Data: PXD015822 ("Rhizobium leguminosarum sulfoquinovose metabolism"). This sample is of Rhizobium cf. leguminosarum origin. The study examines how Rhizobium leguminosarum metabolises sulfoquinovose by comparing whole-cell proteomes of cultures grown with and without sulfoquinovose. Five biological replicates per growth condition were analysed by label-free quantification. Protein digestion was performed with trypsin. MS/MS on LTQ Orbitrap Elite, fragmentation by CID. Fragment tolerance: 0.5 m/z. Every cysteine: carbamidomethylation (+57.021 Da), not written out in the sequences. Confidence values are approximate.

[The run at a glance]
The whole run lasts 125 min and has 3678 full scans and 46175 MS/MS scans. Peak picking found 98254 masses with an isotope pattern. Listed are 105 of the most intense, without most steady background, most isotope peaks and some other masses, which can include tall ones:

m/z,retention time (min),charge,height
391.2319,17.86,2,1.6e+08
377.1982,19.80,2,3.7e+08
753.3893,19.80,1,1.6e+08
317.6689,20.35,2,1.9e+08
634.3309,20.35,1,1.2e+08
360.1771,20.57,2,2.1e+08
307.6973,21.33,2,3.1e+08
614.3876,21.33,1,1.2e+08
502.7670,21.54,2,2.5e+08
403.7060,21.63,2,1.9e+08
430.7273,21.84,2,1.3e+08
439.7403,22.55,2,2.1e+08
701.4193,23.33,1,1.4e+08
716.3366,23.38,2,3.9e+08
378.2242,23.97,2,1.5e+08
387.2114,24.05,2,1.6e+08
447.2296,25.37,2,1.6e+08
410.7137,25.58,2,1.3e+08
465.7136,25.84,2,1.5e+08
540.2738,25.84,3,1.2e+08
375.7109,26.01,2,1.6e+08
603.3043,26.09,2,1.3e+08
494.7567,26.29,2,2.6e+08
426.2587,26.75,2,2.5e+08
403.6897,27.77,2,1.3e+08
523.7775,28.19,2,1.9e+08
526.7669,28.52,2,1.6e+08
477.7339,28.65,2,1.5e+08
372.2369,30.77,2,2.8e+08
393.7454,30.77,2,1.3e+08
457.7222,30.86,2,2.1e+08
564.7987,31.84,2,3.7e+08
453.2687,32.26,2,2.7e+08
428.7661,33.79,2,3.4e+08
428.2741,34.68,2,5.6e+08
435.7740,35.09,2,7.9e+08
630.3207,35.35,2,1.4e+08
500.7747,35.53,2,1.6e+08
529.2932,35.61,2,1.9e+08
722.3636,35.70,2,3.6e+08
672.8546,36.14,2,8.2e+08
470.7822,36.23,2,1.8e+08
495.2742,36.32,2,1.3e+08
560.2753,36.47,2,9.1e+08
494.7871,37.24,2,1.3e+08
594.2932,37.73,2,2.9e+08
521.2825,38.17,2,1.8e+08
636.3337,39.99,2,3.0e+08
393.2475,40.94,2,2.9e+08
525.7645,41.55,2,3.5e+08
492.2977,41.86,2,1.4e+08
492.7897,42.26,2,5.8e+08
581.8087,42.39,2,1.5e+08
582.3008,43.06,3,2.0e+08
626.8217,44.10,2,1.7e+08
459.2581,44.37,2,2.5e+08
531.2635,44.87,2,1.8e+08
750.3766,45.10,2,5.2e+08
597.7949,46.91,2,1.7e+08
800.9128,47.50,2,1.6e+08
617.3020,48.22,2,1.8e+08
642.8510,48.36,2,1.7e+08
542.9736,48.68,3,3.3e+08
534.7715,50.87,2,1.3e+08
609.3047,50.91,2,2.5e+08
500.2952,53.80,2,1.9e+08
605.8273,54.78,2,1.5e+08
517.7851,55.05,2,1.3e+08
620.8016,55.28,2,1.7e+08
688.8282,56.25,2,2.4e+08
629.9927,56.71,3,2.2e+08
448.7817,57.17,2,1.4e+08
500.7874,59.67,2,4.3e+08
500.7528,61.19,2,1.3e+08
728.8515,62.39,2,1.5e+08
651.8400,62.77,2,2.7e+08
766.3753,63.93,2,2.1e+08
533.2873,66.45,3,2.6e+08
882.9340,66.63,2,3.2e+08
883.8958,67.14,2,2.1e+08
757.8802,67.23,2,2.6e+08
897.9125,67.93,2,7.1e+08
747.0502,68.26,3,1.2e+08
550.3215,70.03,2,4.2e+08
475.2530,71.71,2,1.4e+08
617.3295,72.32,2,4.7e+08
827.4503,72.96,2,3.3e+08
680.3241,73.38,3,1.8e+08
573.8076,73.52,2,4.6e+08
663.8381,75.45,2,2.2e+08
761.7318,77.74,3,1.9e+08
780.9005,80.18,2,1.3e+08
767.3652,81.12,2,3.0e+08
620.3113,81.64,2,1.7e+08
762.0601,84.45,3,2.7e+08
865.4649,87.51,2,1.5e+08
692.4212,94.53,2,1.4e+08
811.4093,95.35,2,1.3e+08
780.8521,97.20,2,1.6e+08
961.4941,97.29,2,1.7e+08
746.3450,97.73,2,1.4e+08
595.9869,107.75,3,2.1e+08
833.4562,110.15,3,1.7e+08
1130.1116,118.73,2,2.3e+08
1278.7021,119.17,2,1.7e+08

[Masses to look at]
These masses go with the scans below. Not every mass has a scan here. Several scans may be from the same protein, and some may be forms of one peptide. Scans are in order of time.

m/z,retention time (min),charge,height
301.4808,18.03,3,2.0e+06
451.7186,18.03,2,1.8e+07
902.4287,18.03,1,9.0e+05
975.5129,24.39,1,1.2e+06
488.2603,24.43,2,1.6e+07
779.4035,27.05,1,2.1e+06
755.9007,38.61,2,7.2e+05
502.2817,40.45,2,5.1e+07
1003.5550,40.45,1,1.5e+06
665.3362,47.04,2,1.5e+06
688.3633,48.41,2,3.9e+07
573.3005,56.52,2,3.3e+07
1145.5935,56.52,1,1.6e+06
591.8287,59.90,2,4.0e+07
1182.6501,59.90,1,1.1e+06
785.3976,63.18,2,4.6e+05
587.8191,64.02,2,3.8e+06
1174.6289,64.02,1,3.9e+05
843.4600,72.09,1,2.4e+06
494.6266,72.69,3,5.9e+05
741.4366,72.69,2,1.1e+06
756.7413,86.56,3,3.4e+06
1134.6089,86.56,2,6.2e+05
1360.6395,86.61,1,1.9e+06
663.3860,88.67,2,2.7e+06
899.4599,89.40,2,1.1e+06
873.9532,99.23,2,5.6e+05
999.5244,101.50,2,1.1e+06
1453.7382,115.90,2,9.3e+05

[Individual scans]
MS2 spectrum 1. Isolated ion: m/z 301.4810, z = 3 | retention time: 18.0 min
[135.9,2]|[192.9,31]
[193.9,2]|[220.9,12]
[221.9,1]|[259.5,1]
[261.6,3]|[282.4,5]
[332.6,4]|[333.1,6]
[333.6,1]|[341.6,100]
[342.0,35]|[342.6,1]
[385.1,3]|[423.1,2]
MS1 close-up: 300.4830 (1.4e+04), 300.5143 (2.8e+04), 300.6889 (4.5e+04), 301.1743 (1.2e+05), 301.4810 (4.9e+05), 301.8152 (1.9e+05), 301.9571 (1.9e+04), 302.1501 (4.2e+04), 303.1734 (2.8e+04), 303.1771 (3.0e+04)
Best candidate: GYCHPIR
Estimated confidence: 99%
Competing matches: -
Annotated peaks: 135.9 [imm. Y] | 220.9 [b2] | 261.6 [y4(2+)] | 341.6 [y5(2+)] | 385.1 [y3] | 423.1 [y6(2+)]

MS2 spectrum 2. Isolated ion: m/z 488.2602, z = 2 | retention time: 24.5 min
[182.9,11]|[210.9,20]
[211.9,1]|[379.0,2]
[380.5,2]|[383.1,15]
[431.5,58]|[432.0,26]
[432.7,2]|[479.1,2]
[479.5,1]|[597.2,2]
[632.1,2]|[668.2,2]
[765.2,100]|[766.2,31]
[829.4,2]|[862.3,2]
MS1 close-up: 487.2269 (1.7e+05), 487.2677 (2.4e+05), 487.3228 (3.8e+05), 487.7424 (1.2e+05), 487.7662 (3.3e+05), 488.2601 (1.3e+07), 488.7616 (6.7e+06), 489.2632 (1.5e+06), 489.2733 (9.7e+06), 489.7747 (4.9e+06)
Best candidate: LPPAASYEK
Estimated confidence: 99%
Competing matches: -
Annotated peaks: 182.9 [a2] | 210.9 [b2] | 383.1 [y7(2+)] | 431.5 [y8(2+)] | 479.1 [prec-H2O(2+)] | 668.2 [y6] | 765.2 [y7] | 766.2 [y7 iso1] | 829.4 [b8] | 862.3 [y8]

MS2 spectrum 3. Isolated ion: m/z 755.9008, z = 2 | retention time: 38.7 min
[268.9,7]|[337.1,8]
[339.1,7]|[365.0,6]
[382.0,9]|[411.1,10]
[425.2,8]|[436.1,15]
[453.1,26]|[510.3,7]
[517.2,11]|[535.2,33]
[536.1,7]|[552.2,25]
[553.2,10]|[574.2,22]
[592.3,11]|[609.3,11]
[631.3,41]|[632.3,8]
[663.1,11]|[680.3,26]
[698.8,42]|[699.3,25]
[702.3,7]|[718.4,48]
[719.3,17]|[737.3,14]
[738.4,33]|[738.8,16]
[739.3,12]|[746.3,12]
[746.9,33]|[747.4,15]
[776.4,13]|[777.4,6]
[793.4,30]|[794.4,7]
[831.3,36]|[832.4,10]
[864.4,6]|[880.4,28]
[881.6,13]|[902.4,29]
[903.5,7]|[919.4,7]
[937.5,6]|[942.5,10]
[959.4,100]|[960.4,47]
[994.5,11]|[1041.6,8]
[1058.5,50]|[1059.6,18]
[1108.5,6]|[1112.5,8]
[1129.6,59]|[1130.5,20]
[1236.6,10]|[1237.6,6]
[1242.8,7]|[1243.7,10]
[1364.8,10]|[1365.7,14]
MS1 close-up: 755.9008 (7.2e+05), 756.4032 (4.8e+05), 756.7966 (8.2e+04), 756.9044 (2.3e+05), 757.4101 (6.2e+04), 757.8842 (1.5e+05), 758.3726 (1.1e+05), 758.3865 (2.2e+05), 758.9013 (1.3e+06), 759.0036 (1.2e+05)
Best candidate: NPGIAVGALSGGNQQK
Estimated confidence: 99%
Competing matches: -
Annotated peaks: 268.9 [b3] | 365.0 [b4-NH3] | 382.0 [b4] | 425.2 [a5] | 436.1 [b5-NH3] | 453.1 [b5] | 517.2 [y4] | 535.2 [b6-NH3] | 536.1 [b6-NH3 iso1] | 552.2 [b6] | 553.2 [b6 iso1] | 574.2 [y5] | 592.3 [b7-NH3] | 609.3 [b7] | 631.3 [y6] | 632.3 [y6 iso1] | 680.3 [b8] | 698.8 [y15(2+)] | 718.4 [y7] | 719.3 [y7 iso1] | 746.9 [prec-H2O(2+)] | 776.4 [b9-NH3] | 777.4 [b9-NH3 iso1] | 793.4 [b9] | 794.4 [b9 iso1] | 831.3 [y8] | 832.4 [y8 iso1] | 880.4 [b10] | 881.6 [b10 iso1] | 902.4 [y9] | 903.5 [y9 iso1] | 919.4 [b11-H2O] | 937.5 [b11] | 959.4 [y10] | 960.4 [y10 iso1] | 994.5 [b12] | 1058.5 [y11] | 1059.6 [y11 iso1] | 1108.5 [b13] | 1112.5 [y12-NH3] | 1129.6 [y12] | 1130.5 [y12 iso1] | 1236.6 [b14] | 1237.6 [b14 iso1] | 1242.8 [y13] | 1364.8 [b15]

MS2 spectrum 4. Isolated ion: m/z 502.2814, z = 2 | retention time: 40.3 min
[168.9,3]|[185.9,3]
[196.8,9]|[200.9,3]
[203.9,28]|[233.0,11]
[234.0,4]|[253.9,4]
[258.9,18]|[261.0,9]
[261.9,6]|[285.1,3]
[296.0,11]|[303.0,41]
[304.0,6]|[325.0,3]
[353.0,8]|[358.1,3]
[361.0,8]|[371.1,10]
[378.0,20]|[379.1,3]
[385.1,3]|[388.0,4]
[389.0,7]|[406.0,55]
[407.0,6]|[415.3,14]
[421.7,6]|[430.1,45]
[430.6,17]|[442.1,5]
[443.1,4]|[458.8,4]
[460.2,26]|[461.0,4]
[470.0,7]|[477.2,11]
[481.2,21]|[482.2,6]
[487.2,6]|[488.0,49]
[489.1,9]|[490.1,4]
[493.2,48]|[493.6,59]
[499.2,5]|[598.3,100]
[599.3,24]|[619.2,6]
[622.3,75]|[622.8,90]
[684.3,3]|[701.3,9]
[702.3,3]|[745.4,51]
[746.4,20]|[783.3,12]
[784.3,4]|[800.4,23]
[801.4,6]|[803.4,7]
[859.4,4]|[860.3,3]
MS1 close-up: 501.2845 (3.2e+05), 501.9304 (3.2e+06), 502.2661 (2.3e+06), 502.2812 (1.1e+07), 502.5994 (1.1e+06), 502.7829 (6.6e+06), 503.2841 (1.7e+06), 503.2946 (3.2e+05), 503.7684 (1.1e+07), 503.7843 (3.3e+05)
Best candidate: SGNFVPVVGK
Estimated confidence: 99%
Competing matches: -
Annotated peaks: 203.9 [y2] | 258.9 [b3] | 285.1 [y3-H2O] | 303.0 [y3] | 378.0 [a4] | 385.1 [y4-NH3] | 388.0 [b4-H2O] | 389.0 [b4-NH3] | 406.0 [b4] | 407.0 [b4 iso1] | 430.1 [y8(2+)] | 477.2 [a5] | 487.2 [b5-H2O] | 488.0 [b5-NH3] | 489.1 [b5-NH3 iso1] | 493.6 [prec-H2O(2+)] | 499.2 [y5] | 598.3 [y6] | 599.3 [y6 iso1] | 684.3 [b7-NH3] | 701.3 [b7] | 702.3 [b7 iso1] | 745.4 [y7] | 746.4 [y7 iso1] | 783.3 [b8-NH3] | 784.3 [b8-NH3 iso1] | 800.4 [b8] | 801.4 [b8 iso1] | 859.4 [y8] | 860.3 [y8 iso1]

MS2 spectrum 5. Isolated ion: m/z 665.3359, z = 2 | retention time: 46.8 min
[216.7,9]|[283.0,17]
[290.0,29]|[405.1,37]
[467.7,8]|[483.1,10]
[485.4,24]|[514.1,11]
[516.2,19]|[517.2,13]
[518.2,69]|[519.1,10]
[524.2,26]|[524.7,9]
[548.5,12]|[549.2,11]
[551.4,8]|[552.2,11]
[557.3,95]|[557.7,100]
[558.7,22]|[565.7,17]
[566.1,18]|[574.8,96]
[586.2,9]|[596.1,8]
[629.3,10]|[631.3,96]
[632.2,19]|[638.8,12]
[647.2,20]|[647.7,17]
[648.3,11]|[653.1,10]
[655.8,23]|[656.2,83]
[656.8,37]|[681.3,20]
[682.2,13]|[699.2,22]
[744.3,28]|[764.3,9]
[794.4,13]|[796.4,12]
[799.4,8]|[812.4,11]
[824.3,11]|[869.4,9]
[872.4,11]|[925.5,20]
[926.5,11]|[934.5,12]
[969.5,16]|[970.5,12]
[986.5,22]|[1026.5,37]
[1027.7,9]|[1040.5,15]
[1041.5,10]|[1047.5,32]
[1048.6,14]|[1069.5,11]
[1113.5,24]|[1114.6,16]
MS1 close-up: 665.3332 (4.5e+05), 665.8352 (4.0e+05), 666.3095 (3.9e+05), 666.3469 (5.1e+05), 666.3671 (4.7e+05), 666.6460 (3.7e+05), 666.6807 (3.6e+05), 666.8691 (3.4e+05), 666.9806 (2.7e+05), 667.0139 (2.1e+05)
Best candidate: SESGPQIIIDDR
Estimated confidence: 99%
Competing matches: -
Annotated peaks: 290.0 [y2] | 405.1 [y3] | 485.4 [y8(2+)] | 518.2 [y4] | 519.1 [y4 iso1] | 557.7 [y10(2+)] | 586.2 [b6] | 631.3 [y5] | 632.2 [y5 iso1] | 656.2 [prec-H2O(2+)] | 681.3 [b7-H2O] | 699.2 [b7] | 744.3 [y6] | 794.4 [b8-H2O] | 812.4 [b8] | 872.4 [y7] | 925.5 [b9] | 926.5 [b9 iso1] | 969.5 [y8] | 970.5 [y8 iso1] | 1026.5 [y9] | 1027.7 [y9 iso1] | 1040.5 [b10] | 1041.5 [b10 iso1] | 1113.5 [y10] | 1114.6 [y10 iso1]

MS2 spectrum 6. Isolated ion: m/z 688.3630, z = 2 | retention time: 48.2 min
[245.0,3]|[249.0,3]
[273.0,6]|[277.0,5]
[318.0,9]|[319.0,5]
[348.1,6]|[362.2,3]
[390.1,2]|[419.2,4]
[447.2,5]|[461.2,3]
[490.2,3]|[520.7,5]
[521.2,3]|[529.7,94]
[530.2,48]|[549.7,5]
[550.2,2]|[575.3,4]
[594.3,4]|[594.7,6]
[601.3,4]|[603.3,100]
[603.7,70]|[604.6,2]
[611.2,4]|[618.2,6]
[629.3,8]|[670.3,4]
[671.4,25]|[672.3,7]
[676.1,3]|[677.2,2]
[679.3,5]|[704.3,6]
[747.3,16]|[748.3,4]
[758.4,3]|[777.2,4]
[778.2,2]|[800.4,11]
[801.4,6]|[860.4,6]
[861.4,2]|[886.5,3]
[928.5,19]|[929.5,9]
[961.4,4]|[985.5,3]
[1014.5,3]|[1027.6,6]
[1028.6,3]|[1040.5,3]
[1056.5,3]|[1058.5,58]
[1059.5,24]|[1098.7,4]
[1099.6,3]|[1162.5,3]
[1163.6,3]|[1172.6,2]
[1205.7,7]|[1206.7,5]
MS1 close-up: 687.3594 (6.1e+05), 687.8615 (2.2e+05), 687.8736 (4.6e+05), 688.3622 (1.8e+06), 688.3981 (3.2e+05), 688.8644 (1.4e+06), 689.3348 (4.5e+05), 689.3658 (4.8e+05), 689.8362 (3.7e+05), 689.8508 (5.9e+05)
Best candidate: AVFPTLEQQSAGK
Estimated confidence: 99%
Competing matches: -
Annotated peaks: 318.0 [b3] | 362.2 [y4] | 490.2 [y5] | 529.7 [y10(2+)] | 603.3 [y11(2+)] | 618.2 [y6] | 629.3 [b6] | 679.3 [prec-H2O(2+)] | 747.3 [y7] | 748.3 [y7 iso1] | 758.4 [b7] | 860.4 [y8] | 861.4 [y8 iso1] | 886.5 [b8] | 961.4 [y9] | 1014.5 [b9] | 1040.5 [y10-H2O] | 1058.5 [y10] | 1059.5 [y10 iso1] | 1172.6 [b11] | 1205.7 [y11] | 1206.7 [y11 iso1]

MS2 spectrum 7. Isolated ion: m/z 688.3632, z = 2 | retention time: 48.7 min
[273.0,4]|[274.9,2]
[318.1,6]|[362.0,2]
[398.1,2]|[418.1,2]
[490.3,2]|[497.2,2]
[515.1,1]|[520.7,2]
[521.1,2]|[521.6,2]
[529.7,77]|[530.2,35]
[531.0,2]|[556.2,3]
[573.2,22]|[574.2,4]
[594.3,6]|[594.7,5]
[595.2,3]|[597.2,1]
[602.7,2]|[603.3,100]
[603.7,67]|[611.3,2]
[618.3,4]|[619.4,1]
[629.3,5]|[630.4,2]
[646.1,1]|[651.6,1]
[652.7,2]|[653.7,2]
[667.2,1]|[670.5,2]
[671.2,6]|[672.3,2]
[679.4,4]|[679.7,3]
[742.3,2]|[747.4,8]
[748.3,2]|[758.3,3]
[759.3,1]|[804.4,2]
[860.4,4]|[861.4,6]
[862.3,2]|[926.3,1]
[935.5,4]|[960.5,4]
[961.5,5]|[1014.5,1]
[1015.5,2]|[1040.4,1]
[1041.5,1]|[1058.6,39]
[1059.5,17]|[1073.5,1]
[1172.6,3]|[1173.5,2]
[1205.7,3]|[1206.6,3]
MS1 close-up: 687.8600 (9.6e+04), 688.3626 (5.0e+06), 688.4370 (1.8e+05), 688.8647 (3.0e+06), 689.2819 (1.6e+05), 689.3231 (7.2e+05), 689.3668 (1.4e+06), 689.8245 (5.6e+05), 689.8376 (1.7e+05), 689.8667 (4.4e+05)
The same precursor as scan 6. The peaks in common include that scan's y6, y7, y8, y9, y10, y10(2+), y11 and y11(2+).
Best candidate: AVFPTLEQQSAGK
Estimated confidence: 99%
Competing matches: -
Annotated peaks: 318.1 [b3] | 490.3 [y5] | 529.7 [y10(2+)] | 603.3 [y11(2+)] | 611.3 [b6-H2O] | 618.3 [y6] | 619.4 [y6 iso1] | 629.3 [b6] | 630.4 [b6 iso1] | 679.4 [prec-H2O(2+)] | 747.4 [y7] | 748.3 [y7 iso1] | 758.3 [b7] | 759.3 [b7 iso1] | 860.4 [y8] | 961.5 [y9] | 1058.6 [y10] | 1059.5 [y10 iso1] | 1172.6 [b11] | 1173.5 [b11 iso1] | 1205.7 [y11]

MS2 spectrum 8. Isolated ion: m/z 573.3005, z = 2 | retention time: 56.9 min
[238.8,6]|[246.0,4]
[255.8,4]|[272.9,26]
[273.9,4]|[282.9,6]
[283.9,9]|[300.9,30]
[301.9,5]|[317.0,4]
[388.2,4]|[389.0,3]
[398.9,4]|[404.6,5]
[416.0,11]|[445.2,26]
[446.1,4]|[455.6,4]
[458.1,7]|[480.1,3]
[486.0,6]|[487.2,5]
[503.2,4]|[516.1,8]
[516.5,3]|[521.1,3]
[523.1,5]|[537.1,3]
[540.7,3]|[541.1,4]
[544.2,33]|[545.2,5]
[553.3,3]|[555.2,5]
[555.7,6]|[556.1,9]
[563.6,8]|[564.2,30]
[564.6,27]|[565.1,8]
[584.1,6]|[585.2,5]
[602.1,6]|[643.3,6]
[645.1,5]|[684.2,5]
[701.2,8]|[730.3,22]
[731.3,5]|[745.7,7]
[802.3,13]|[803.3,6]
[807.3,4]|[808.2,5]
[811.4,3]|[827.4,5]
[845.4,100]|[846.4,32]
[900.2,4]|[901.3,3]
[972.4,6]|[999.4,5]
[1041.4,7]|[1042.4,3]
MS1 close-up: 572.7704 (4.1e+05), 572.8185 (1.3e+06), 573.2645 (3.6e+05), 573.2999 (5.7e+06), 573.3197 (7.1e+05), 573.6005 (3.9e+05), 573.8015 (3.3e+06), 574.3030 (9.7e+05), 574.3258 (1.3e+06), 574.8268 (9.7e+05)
Best candidate: NWDSVVGAAVK
Estimated confidence: 99%
Competing matches: -
Annotated peaks: 246.0 [y2] | 272.9 [a2] | 282.9 [b2-H2O] | 283.9 [b2-NH3] | 300.9 [b2] | 317.0 [y3] | 388.2 [y4] | 398.9 [b3-NH3] | 416.0 [b3] | 445.2 [y5] | 446.1 [y5 iso1] | 486.0 [b4-NH3] | 503.2 [b4] | 544.2 [y6] | 545.2 [y6 iso1] | 564.2 [prec-H2O(2+)] | 584.1 [b5-H2O] | 602.1 [b5] | 643.3 [y7] | 684.2 [b6-NH3] | 701.2 [b6] | 730.3 [y8] | 731.3 [y8 iso1] | 827.4 [y9-H2O] | 845.4 [y9] | 846.4 [y9 iso1] | 900.2 [b9] | 999.4 [b10]

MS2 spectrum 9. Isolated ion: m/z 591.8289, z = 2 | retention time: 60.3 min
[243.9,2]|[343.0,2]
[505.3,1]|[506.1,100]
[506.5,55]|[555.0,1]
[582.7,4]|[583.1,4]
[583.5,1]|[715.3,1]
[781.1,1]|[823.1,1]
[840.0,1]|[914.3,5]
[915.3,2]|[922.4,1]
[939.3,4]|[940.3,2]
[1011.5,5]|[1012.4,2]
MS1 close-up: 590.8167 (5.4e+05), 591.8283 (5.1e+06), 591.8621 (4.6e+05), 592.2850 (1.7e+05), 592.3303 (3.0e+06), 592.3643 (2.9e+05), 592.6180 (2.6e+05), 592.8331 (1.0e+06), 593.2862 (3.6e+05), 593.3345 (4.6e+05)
Best candidate: GNPPFEVVVPK
Estimated confidence: 90%
Competing matches: -
Annotated peaks: 506.1 [y9(2+)] | 582.7 [prec-H2O(2+)] | 914.3 [y8] | 915.3 [y8 iso1] | 939.3 [b9] | 940.3 [b9 iso1] | 1011.5 [y9] | 1012.4 [y9 iso1]

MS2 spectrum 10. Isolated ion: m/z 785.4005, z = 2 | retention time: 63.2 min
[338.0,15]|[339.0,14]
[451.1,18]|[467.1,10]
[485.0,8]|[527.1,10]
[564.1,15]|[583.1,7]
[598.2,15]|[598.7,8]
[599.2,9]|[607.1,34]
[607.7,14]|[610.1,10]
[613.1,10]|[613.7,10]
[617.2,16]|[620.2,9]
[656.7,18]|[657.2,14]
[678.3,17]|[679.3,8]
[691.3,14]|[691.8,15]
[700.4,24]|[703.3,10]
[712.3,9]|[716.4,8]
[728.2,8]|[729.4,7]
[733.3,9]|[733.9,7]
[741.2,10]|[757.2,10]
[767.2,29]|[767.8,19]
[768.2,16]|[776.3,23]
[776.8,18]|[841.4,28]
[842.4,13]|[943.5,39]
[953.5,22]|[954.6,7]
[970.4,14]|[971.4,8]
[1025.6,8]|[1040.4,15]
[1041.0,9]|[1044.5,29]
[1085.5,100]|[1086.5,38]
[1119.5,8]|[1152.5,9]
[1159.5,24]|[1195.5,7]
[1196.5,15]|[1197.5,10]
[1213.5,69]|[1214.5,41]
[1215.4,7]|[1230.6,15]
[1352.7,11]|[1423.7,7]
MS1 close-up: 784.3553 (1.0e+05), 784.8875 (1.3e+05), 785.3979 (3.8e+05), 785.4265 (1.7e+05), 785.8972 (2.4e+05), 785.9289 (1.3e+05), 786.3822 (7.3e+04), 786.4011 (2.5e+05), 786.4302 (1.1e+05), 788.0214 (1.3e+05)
Best candidate: unassigned

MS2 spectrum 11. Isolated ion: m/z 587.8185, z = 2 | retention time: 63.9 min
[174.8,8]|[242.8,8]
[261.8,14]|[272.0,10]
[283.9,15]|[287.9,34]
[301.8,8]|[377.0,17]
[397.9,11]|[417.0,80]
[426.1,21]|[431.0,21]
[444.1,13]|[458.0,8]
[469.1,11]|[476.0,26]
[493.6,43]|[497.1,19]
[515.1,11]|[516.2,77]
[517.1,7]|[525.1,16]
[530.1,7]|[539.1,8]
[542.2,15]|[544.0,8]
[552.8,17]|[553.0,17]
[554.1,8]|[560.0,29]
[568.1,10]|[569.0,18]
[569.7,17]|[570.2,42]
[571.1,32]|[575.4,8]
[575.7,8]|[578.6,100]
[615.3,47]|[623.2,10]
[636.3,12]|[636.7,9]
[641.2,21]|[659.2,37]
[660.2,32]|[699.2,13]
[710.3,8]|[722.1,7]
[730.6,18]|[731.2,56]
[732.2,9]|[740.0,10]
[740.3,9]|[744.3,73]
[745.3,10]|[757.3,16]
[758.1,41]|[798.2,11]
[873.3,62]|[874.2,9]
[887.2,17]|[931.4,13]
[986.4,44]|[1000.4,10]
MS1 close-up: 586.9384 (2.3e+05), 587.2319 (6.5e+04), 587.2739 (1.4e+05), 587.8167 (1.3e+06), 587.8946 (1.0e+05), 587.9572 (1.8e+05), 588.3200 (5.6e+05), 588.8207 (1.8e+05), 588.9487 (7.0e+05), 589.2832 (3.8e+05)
Best candidate: STLEEVVELR
Estimated confidence: 99%
Competing matches: -
Annotated peaks: 174.8 [y1] | 287.9 [y2] | 301.8 [b3] | 417.0 [y3] | 431.0 [b4] | 493.6 [y8(2+)] | 516.2 [y4] | 517.1 [y4 iso1] | 542.2 [b5-H2O] | 560.0 [b5] | 578.6 [prec-H2O(2+)] | 615.3 [y5] | 641.2 [b6-H2O] | 659.2 [b6] | 740.3 [b7-H2O] | 744.3 [y6] | 745.3 [y6 iso1] | 873.3 [y7] | 874.2 [y7 iso1] | 887.2 [b8] | 986.4 [y8] | 1000.4 [b9]

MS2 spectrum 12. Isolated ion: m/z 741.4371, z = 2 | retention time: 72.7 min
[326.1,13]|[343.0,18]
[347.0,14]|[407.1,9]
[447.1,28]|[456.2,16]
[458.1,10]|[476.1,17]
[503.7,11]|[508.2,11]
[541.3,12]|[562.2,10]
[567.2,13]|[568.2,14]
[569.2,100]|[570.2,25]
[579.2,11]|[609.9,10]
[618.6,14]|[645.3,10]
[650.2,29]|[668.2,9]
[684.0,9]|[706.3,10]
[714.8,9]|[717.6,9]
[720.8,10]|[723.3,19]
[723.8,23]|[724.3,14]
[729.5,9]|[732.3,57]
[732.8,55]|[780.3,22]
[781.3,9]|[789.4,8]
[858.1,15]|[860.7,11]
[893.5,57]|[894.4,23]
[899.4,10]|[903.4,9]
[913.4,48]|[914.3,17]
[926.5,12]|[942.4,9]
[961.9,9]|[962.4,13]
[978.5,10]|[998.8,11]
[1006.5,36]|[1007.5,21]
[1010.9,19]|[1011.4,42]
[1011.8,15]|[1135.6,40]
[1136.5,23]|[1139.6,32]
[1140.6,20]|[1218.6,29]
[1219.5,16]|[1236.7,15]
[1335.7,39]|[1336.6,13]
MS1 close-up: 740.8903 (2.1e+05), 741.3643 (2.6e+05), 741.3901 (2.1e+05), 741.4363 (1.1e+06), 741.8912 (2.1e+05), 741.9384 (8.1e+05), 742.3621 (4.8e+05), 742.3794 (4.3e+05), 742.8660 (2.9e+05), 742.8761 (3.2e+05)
Best candidate: RADLIPNLIETVK
Estimated confidence: 99%
Competing matches: -
Annotated peaks: 326.1 [b3-NH3] | 347.0 [y3] | 456.2 [b4] | 476.1 [y4] | 541.3 [a5] | 569.2 [b5] | 570.2 [b5 iso1] | 732.3 [prec-H2O(2+)] | 780.3 [b7] | 781.3 [b7 iso1] | 893.5 [b8] | 894.4 [b8 iso1] | 913.4 [y8] | 914.3 [y8 iso1] | 978.5 [a9] | 1006.5 [b9] | 1007.5 [b9 iso1] | 1135.6 [b10] | 1136.5 [b10 iso1] | 1139.6 [y10] | 1140.6 [y10 iso1] | 1218.6 [b11-H2O] | 1236.7 [b11] | 1335.7 [b12] | 1336.6 [b12 iso1]

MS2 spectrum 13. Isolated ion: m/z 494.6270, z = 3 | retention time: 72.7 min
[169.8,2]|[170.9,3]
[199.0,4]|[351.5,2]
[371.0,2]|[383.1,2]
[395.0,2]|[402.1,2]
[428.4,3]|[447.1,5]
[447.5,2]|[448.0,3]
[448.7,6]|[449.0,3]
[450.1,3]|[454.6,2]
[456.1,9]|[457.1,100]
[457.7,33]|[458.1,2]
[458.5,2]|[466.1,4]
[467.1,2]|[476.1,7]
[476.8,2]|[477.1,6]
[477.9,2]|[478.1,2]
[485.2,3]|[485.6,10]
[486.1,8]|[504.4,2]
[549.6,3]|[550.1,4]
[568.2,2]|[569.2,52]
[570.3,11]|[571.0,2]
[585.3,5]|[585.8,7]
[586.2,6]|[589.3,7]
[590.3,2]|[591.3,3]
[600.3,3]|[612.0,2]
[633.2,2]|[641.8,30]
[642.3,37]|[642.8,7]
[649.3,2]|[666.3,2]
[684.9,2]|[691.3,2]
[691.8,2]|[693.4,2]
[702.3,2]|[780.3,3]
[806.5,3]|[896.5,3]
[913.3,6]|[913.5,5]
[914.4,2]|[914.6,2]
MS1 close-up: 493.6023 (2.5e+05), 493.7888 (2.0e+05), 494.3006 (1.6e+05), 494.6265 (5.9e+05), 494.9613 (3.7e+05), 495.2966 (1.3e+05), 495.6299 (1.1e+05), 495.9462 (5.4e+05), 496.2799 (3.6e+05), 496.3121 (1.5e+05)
Same neutral mass as scan 12, in a different charge state and at about the same time. The peaks in common include that scan's b4, b5, b7, y4 and y8.
Best candidate: RADLIPNLIETVK
Estimated confidence: 99%
Competing matches: -
Annotated peaks: 456.1 [b4] | 457.1 [y8(2+)] | 476.1 [y4] | 568.2 [b10(2+)] | 569.2 [b5] | 589.3 [y5] | 590.3 [y5 iso1] | 666.3 [b6] | 780.3 [b7] | 913.3 [y8]

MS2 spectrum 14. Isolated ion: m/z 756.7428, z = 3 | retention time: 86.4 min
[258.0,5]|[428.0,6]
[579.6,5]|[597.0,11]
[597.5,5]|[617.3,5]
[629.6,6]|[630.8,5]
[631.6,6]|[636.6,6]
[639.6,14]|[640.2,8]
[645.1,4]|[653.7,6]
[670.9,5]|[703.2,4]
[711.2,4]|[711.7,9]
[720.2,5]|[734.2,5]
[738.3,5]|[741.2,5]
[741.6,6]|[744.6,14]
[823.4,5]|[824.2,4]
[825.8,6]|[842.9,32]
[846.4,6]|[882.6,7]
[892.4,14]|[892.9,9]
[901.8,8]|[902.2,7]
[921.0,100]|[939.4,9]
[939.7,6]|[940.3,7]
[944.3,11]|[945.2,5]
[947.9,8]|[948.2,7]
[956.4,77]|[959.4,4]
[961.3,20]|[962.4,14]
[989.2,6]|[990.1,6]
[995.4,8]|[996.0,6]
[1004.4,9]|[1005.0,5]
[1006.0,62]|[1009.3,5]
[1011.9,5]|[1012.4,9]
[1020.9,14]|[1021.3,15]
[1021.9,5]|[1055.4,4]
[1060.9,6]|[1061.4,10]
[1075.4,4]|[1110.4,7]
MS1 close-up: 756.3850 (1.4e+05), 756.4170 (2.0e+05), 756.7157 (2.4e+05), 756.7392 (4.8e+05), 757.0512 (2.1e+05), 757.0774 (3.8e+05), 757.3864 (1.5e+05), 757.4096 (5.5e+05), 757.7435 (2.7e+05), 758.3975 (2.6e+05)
Best candidate: TGVVAGVYVQAISAFAPHPNAAK
Estimated confidence: 99%
Competing matches: -
Annotated peaks: 711.7 [y14(2+)] | 842.9 [y16(2+)] | 846.4 [b9] | 892.4 [y17(2+)] | 921.0 [y18(2+)] | 956.4 [y19(2+)] | 1006.0 [y20(2+)] | 1061.4 [b22(2+)] | 1110.4 [y11]

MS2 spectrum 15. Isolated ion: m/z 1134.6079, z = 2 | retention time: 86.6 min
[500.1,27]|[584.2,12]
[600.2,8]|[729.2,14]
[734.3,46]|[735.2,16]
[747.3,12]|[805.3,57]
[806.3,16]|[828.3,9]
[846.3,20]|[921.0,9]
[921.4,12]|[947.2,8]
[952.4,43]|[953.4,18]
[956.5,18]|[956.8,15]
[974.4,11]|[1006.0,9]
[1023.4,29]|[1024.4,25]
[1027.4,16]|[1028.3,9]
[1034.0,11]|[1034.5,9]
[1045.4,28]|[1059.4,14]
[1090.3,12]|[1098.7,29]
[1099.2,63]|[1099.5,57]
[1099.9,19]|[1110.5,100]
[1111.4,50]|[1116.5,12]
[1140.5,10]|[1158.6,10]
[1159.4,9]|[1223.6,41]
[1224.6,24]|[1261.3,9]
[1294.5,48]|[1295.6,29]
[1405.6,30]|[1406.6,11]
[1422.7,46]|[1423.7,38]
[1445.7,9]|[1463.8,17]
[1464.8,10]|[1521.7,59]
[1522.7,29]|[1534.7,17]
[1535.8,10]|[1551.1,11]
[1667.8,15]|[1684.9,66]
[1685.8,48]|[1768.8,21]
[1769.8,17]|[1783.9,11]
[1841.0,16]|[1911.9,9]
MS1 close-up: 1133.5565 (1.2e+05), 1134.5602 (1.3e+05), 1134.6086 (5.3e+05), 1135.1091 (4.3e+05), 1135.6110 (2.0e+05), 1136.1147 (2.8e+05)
Same neutral mass as scan 14, in a different charge state and at about the same time. The peaks in common include scan 14's b9, y11, y18(2+) and y20(2+).
Best candidate: TGVVAGVYVQAISAFAPHPNAAK
Estimated confidence: 99%
Competing matches: -
Annotated peaks: 500.1 [y5] | 584.2 [b7] | 729.2 [b8-H2O] | 734.3 [y7] | 735.2 [y7 iso1] | 747.3 [b8] | 805.3 [y8] | 806.3 [y8 iso1] | 828.3 [b9-H2O] | 846.3 [b9] | 921.4 [y18(2+)] | 952.4 [y9] | 953.4 [y9 iso1] | 956.5 [y19(2+) or b10-H2O] | 974.4 [b10] | 1006.0 [y20(2+)] | 1023.4 [y10] | 1027.4 [b11-H2O] | 1028.3 [b11-H2O iso1] | 1045.4 [b11] | 1110.5 [y11] | 1111.4 [y11 iso1] | 1140.5 [b12-H2O] | 1158.6 [b12] | 1159.4 [b12 iso1] | 1223.6 [y12] | 1224.6 [y12 iso1] | 1294.5 [y13] | 1295.6 [y13 iso1] | 1422.7 [y14] | 1423.7 [y14 iso1] | 1445.7 [b15-H2O] | 1463.8 [b15] | 1464.8 [b15 iso1] | 1521.7 [y15] | 1522.7 [y15 iso1] | 1534.7 [b16] | 1535.8 [b16 iso1] | 1667.8 [y16-NH3] | 1684.9 [y16] | 1685.8 [y16 iso1] | 1768.8 [b18] | 1769.8 [b18 iso1] | 1783.9 [y17] | 1841.0 [y18] | 1911.9 [y19]

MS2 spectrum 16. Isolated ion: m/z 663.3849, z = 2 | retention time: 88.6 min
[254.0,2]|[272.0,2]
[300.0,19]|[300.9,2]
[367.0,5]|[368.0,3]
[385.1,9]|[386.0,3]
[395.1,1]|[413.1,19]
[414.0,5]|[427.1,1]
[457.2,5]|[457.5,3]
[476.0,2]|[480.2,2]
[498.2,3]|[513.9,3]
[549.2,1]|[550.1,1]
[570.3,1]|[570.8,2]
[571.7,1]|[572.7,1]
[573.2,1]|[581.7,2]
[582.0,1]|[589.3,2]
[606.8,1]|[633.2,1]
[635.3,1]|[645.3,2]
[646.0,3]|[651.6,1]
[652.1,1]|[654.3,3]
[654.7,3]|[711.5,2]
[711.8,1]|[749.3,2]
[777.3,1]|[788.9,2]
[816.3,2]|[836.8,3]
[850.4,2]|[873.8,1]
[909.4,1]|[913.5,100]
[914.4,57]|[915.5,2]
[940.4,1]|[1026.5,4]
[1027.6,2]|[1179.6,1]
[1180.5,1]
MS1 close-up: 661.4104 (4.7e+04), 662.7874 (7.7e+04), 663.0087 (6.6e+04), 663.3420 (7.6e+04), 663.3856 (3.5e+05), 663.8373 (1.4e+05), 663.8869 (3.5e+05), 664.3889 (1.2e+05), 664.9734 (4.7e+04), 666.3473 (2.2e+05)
Against scan 13, the neutral mass is about 156.10 Da lighter. Recurring here: scan 13's y4, y5, y8 and y8(2+). Shifted by that mass: scan 13's b4 to 300.0 (b3 here), b5 to 413.1 (b4 here).
Best candidate: ADLIPNLIETVK
Estimated confidence: 99%
Competing matches: -
Annotated peaks: 300.0 [b3] | 385.1 [a4] | 413.1 [b4] | 414.0 [b4 iso1] | 457.2 [y8(2+)] | 476.0 [y4] | 513.9 [y9(2+)] | 589.3 [y5] | 654.3 [prec-H2O(2+)] | 816.3 [y7] | 850.4 [b8] | 913.5 [y8] | 914.4 [y8 iso1] | 1026.5 [y9] | 1027.6 [y9 iso1]

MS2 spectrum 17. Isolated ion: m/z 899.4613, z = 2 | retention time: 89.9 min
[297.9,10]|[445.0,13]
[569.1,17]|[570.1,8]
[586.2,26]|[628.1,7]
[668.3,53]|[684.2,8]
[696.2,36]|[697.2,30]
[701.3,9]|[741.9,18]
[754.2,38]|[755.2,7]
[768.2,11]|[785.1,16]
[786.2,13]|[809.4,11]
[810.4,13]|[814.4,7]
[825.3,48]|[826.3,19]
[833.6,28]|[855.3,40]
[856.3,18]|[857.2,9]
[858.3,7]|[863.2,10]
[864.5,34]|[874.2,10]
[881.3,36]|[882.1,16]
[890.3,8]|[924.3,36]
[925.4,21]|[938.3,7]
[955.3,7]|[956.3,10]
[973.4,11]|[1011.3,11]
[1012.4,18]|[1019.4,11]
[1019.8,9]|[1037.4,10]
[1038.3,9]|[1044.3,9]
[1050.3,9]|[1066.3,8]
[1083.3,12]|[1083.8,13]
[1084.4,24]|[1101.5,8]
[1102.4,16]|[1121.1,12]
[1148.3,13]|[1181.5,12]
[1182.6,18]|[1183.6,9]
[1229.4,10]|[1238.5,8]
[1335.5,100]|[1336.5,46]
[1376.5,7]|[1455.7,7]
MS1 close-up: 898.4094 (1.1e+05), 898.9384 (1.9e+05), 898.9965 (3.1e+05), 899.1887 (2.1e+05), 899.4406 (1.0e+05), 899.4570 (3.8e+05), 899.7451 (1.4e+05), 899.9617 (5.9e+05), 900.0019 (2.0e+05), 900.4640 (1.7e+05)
Best candidate: VESFPSNLVAGQFGFAK
Estimated confidence: 99%
Competing matches: -
Annotated peaks: 297.9 [b3-H2O] | 445.0 [b4-H2O] | 569.1 [y5] | 570.1 [y5 iso1] | 668.3 [y13(2+)] | 697.2 [y6] | 741.9 [y14(2+)] | 754.2 [y7] | 755.2 [y7 iso1] | 825.3 [y8] | 826.3 [y8 iso1] | 874.2 [b8] | 890.3 [prec-H2O(2+)] | 924.3 [y9] | 925.4 [y9 iso1] | 955.3 [b9-H2O] | 956.3 [b9-NH3] | 973.4 [b9] | 1037.4 [y10] | 1044.3 [b10] | 1083.3 [b11-H2O] | 1084.4 [b11-NH3] | 1101.5 [b11] | 1229.4 [b12] | 1238.5 [y12] | 1335.5 [y13] | 1336.5 [y13 iso1] | 1376.5 [b13]

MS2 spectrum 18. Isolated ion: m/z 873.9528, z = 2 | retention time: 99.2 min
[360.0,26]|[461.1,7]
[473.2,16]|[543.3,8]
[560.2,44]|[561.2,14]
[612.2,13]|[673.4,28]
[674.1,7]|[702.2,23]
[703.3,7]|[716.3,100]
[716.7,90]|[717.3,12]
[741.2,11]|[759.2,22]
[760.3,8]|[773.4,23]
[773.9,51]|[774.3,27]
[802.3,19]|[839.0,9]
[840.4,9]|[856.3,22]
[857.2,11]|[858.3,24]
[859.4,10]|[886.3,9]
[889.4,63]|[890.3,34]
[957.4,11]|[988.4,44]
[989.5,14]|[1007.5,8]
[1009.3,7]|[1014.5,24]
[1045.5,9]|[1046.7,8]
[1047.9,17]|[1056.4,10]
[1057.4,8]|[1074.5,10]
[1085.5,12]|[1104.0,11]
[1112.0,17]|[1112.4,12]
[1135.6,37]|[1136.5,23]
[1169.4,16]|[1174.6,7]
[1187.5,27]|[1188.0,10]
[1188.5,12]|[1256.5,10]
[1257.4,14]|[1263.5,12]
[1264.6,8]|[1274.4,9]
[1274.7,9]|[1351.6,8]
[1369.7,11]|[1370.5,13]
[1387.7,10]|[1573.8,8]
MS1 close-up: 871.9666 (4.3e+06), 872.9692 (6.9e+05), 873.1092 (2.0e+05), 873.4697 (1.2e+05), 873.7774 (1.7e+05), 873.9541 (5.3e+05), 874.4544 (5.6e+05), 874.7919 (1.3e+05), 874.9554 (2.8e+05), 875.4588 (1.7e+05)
Best candidate: SIDPAQFVSELSIGQR
Estimated confidence: 99%
Competing matches: -
Annotated peaks: 360.0 [y3] | 473.2 [y4] | 543.3 [y5-NH3] | 560.2 [y5] | 561.2 [y5 iso1] | 612.2 [b6] | 673.4 [y6] | 716.3 [y13(2+)] | 741.2 [b7-H2O] | 759.2 [b7] | 760.3 [b7 iso1] | 773.9 [y14(2+)] | 802.3 [y7] | 840.4 [b8-H2O] | 858.3 [b8] | 859.4 [b8 iso1] | 889.4 [y8] | 890.3 [y8 iso1] | 988.4 [y9] | 989.5 [y9 iso1] | 1056.4 [b10-H2O] | 1074.5 [b10] | 1135.6 [y10] | 1136.5 [y10 iso1] | 1169.4 [b11-H2O] | 1187.5 [b11] | 1256.5 [b12-H2O] | 1263.5 [y11] | 1264.6 [y11 iso1] | 1274.7 [b12] | 1369.7 [b13-H2O] | 1370.5 [b13-NH3] | 1387.7 [b13]

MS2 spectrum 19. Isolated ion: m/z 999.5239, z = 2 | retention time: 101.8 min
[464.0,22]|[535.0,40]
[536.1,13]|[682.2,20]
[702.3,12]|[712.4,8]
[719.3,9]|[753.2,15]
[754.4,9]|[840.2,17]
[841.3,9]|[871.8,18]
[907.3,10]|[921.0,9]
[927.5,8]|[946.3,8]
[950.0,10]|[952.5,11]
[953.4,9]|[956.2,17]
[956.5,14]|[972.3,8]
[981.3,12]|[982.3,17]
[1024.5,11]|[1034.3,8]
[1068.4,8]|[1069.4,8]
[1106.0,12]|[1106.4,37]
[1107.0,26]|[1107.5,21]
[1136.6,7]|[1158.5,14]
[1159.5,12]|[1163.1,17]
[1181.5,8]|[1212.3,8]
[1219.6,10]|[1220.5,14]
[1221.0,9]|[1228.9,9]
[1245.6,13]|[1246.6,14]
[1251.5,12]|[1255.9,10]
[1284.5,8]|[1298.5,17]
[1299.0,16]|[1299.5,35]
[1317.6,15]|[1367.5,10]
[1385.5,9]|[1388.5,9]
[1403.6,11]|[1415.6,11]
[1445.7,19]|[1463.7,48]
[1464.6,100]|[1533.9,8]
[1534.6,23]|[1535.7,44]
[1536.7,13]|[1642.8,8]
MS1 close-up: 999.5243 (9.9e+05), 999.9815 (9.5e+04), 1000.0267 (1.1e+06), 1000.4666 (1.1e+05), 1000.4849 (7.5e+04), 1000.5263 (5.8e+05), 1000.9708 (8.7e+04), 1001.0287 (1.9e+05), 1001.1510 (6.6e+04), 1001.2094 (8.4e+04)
Against scan 15, the neutral mass is about 270.17 Da lighter. Recurring here: that scan's b12, b15 and b16. Moved by the same mass: scan 15's y7 to 464.0 (y4 here), y8 to 535.0 (y5 here), y9 to 682.2 (y6 here), y10 to 753.2 (y7 here), y11 to 840.2 (y8 here).
Best candidate: TGVVAGVYVQAISAFAPHPN
Estimated confidence: 85%
Competing matches: -
Annotated peaks: 464.0 [y4] | 535.0 [y5] | 536.1 [y5 iso1] | 682.2 [y6] | 719.3 [a8] | 753.2 [y7] | 840.2 [y8] | 841.3 [y8 iso1] | 953.4 [y9] | 1024.5 [y10] | 1158.5 [b12] | 1159.5 [b12 iso1] | 1245.6 [b13] | 1251.5 [y12] | 1298.5 [b14-H2O] | 1299.5 [b14-NH3] | 1445.7 [b15-H2O] | 1463.7 [b15] | 1534.6 [b16]

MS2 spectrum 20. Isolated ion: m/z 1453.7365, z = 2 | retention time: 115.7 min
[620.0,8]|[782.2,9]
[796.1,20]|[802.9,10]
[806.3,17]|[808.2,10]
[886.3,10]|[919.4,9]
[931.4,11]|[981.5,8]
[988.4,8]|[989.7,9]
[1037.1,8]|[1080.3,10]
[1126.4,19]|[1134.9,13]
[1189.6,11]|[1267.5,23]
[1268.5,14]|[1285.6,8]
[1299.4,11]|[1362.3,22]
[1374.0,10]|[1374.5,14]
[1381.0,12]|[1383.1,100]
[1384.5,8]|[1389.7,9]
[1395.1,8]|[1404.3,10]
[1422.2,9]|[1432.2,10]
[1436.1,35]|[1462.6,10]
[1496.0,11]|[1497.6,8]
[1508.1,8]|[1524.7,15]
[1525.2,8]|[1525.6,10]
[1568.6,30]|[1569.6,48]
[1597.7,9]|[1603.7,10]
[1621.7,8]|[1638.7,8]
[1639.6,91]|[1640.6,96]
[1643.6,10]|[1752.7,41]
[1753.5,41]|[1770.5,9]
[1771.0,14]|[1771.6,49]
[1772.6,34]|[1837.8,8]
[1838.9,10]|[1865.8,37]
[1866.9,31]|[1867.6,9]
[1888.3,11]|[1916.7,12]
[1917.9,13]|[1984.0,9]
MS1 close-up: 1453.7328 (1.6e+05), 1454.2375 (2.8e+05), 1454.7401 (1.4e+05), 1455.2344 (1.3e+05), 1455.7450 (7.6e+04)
Best candidate: AAPFAQGSTPIIIAWDYNALSWGESLK
Estimated confidence: 90%
Competing matches: -
Annotated peaks: 806.3 [y7] | 919.4 [y8] | 1126.4 [a12] | 1267.5 [y11 or b13] | 1383.1 [y25(2+)] | 1524.7 [b15] | 1568.6 [y13] | 1639.6 [y14] | 1640.6 [y14 iso1] | 1752.7 [y15] | 1865.8 [y16] | 1866.9 [y16 iso1] | 1916.7 [b18] | 1917.9 [b18 iso1]

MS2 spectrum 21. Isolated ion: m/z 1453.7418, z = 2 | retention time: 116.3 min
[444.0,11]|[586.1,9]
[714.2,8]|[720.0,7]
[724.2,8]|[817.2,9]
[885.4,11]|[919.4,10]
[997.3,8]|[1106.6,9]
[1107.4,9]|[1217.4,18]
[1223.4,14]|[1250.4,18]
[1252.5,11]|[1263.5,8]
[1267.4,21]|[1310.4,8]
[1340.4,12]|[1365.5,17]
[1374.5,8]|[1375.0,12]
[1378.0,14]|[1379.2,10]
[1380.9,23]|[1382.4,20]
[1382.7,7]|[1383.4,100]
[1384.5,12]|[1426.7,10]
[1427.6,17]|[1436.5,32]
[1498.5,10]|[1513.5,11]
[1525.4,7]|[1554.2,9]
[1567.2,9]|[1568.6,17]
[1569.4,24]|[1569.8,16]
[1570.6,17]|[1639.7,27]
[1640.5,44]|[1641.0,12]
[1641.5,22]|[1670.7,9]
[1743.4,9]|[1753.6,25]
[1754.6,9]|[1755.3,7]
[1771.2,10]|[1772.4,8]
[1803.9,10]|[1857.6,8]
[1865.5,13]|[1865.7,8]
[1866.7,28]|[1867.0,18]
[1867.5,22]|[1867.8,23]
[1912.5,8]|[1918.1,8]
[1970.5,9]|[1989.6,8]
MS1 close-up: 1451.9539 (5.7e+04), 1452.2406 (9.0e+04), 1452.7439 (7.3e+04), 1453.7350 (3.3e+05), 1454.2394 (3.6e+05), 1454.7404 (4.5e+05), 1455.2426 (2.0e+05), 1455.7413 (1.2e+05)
Same precursor as scan 20. The peaks in common include that scan's y8, y13 and y16.
Best candidate: AAPFAQGSTPIIIAWDYNALSWGESLK
Estimated confidence: 90%
Competing matches: -
Annotated peaks: 586.1 [b6] | 919.4 [y8] | 1250.4 [b13-NH3 or y11-NH3] | 1267.4 [y11 or b13] | 1310.4 [a14] | 1365.5 [y12-NH3] | 1382.4 [y12] | 1568.6 [y13] | 1639.7 [b16 or y14] | 1865.7 [y16]

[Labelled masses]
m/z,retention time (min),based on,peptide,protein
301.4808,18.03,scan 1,GYCHPIR,ABC transporter substrate-binding protein (A0A7Y2W633)
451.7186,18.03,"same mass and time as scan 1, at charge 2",GYCHPIR,ABC transporter substrate-binding protein (A0A7Y2W633)
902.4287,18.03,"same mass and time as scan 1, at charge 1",GYCHPIR,ABC transporter substrate-binding protein (A0A7Y2W633)
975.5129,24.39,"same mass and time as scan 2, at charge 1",LPPAASYEK,ABC transporter substrate-binding protein (A0A7Y2W633)
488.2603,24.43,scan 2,LPPAASYEK,ABC transporter substrate-binding protein (A0A7Y2W633)
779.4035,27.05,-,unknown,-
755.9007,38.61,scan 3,NPGIAVGALSGGNQQK,Sugar ABC transporter (A0A179BNG9)
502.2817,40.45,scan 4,SGNFVPVVGK,ABC transporter substrate-binding protein (A0A7Y2W633)
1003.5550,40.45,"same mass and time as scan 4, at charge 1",SGNFVPVVGK,ABC transporter substrate-binding protein (A0A7Y2W633)
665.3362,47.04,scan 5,SESGPQIIIDDR,AI-2E family transporter (A0A7Y2W7Y6)
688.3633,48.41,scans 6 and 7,AVFPTLEQQSAGK,ABC transporter substrate-binding protein (A0A7Y2W633)
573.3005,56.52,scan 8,NWDSVVGAAVK,ABC transporter substrate-binding protein (A0A7Y2W633)
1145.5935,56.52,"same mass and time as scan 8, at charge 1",NWDSVVGAAVK,ABC transporter substrate-binding protein (A0A7Y2W633)
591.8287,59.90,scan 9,GNPPFEVVVPK,ABC transporter substrate-binding protein (A0A7Y2W633)
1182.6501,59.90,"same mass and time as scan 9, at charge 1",GNPPFEVVVPK,ABC transporter substrate-binding protein (A0A7Y2W633)
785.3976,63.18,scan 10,unknown,-
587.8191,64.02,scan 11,STLEEVVELR,LemA family protein (A0A179BII1)
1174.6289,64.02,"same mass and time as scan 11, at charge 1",STLEEVVELR,LemA family protein (A0A179BII1)
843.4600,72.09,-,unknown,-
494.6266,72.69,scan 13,RADLIPNLIETVK,LemA family protein (A0A179BII1)
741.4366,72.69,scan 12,RADLIPNLIETVK,LemA family protein (A0A179BII1)
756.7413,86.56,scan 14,TGVVAGVYVQAISAFAPHPNAAK,ABC transporter substrate-binding protein (A0A7Y2W633)
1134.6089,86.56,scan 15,TGVVAGVYVQAISAFAPHPNAAK,ABC transporter substrate-binding protein (A0A7Y2W633)
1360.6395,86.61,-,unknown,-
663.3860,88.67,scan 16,ADLIPNLIETVK,LemA family protein (A0A179BII1)
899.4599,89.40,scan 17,VESFPSNLVAGQFGFAK,LemA family protein (A0A179BII1)
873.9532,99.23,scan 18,SIDPAQFVSELSIGQR,Sugar ABC transporter (A0A179BNG9)
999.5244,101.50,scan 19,TGVVAGVYVQAISAFAPHPN,ABC transporter substrate-binding protein (A0A7Y2W633)
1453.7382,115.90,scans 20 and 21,AAPFAQGSTPIIIAWDYNALSWGESLK,ABC transporter substrate-binding protein (A0A7Y2W633)

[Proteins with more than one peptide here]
- Scans 1, 2, 4, 6, 7, 8, 9, 14, 15, 19, 20 and 21: 9 peptides of ABC transporter substrate-binding protein (HLI17_16340, A0A7Y2W633, Rhizobium laguerreae). These scans cover residues 218-288, 306-312, 330-351 and 357-367 of its 367 residues.
- Scans 3 and 18: 2 peptides of Sugar ABC transporter (A4U53_25610, A0A179BNG9, Rhizobium leguminosarum). These scans cover residues 133-148 and 398-413 of its 505 residues.
- Scans 11, 12, 13, 16 and 17: 4 peptides of LemA family protein (A4U53_27685, A0A179BII1, Rhizobium leguminosarum). These scans cover residues 43-55, 63-72 and 148-164 of its 183 residues.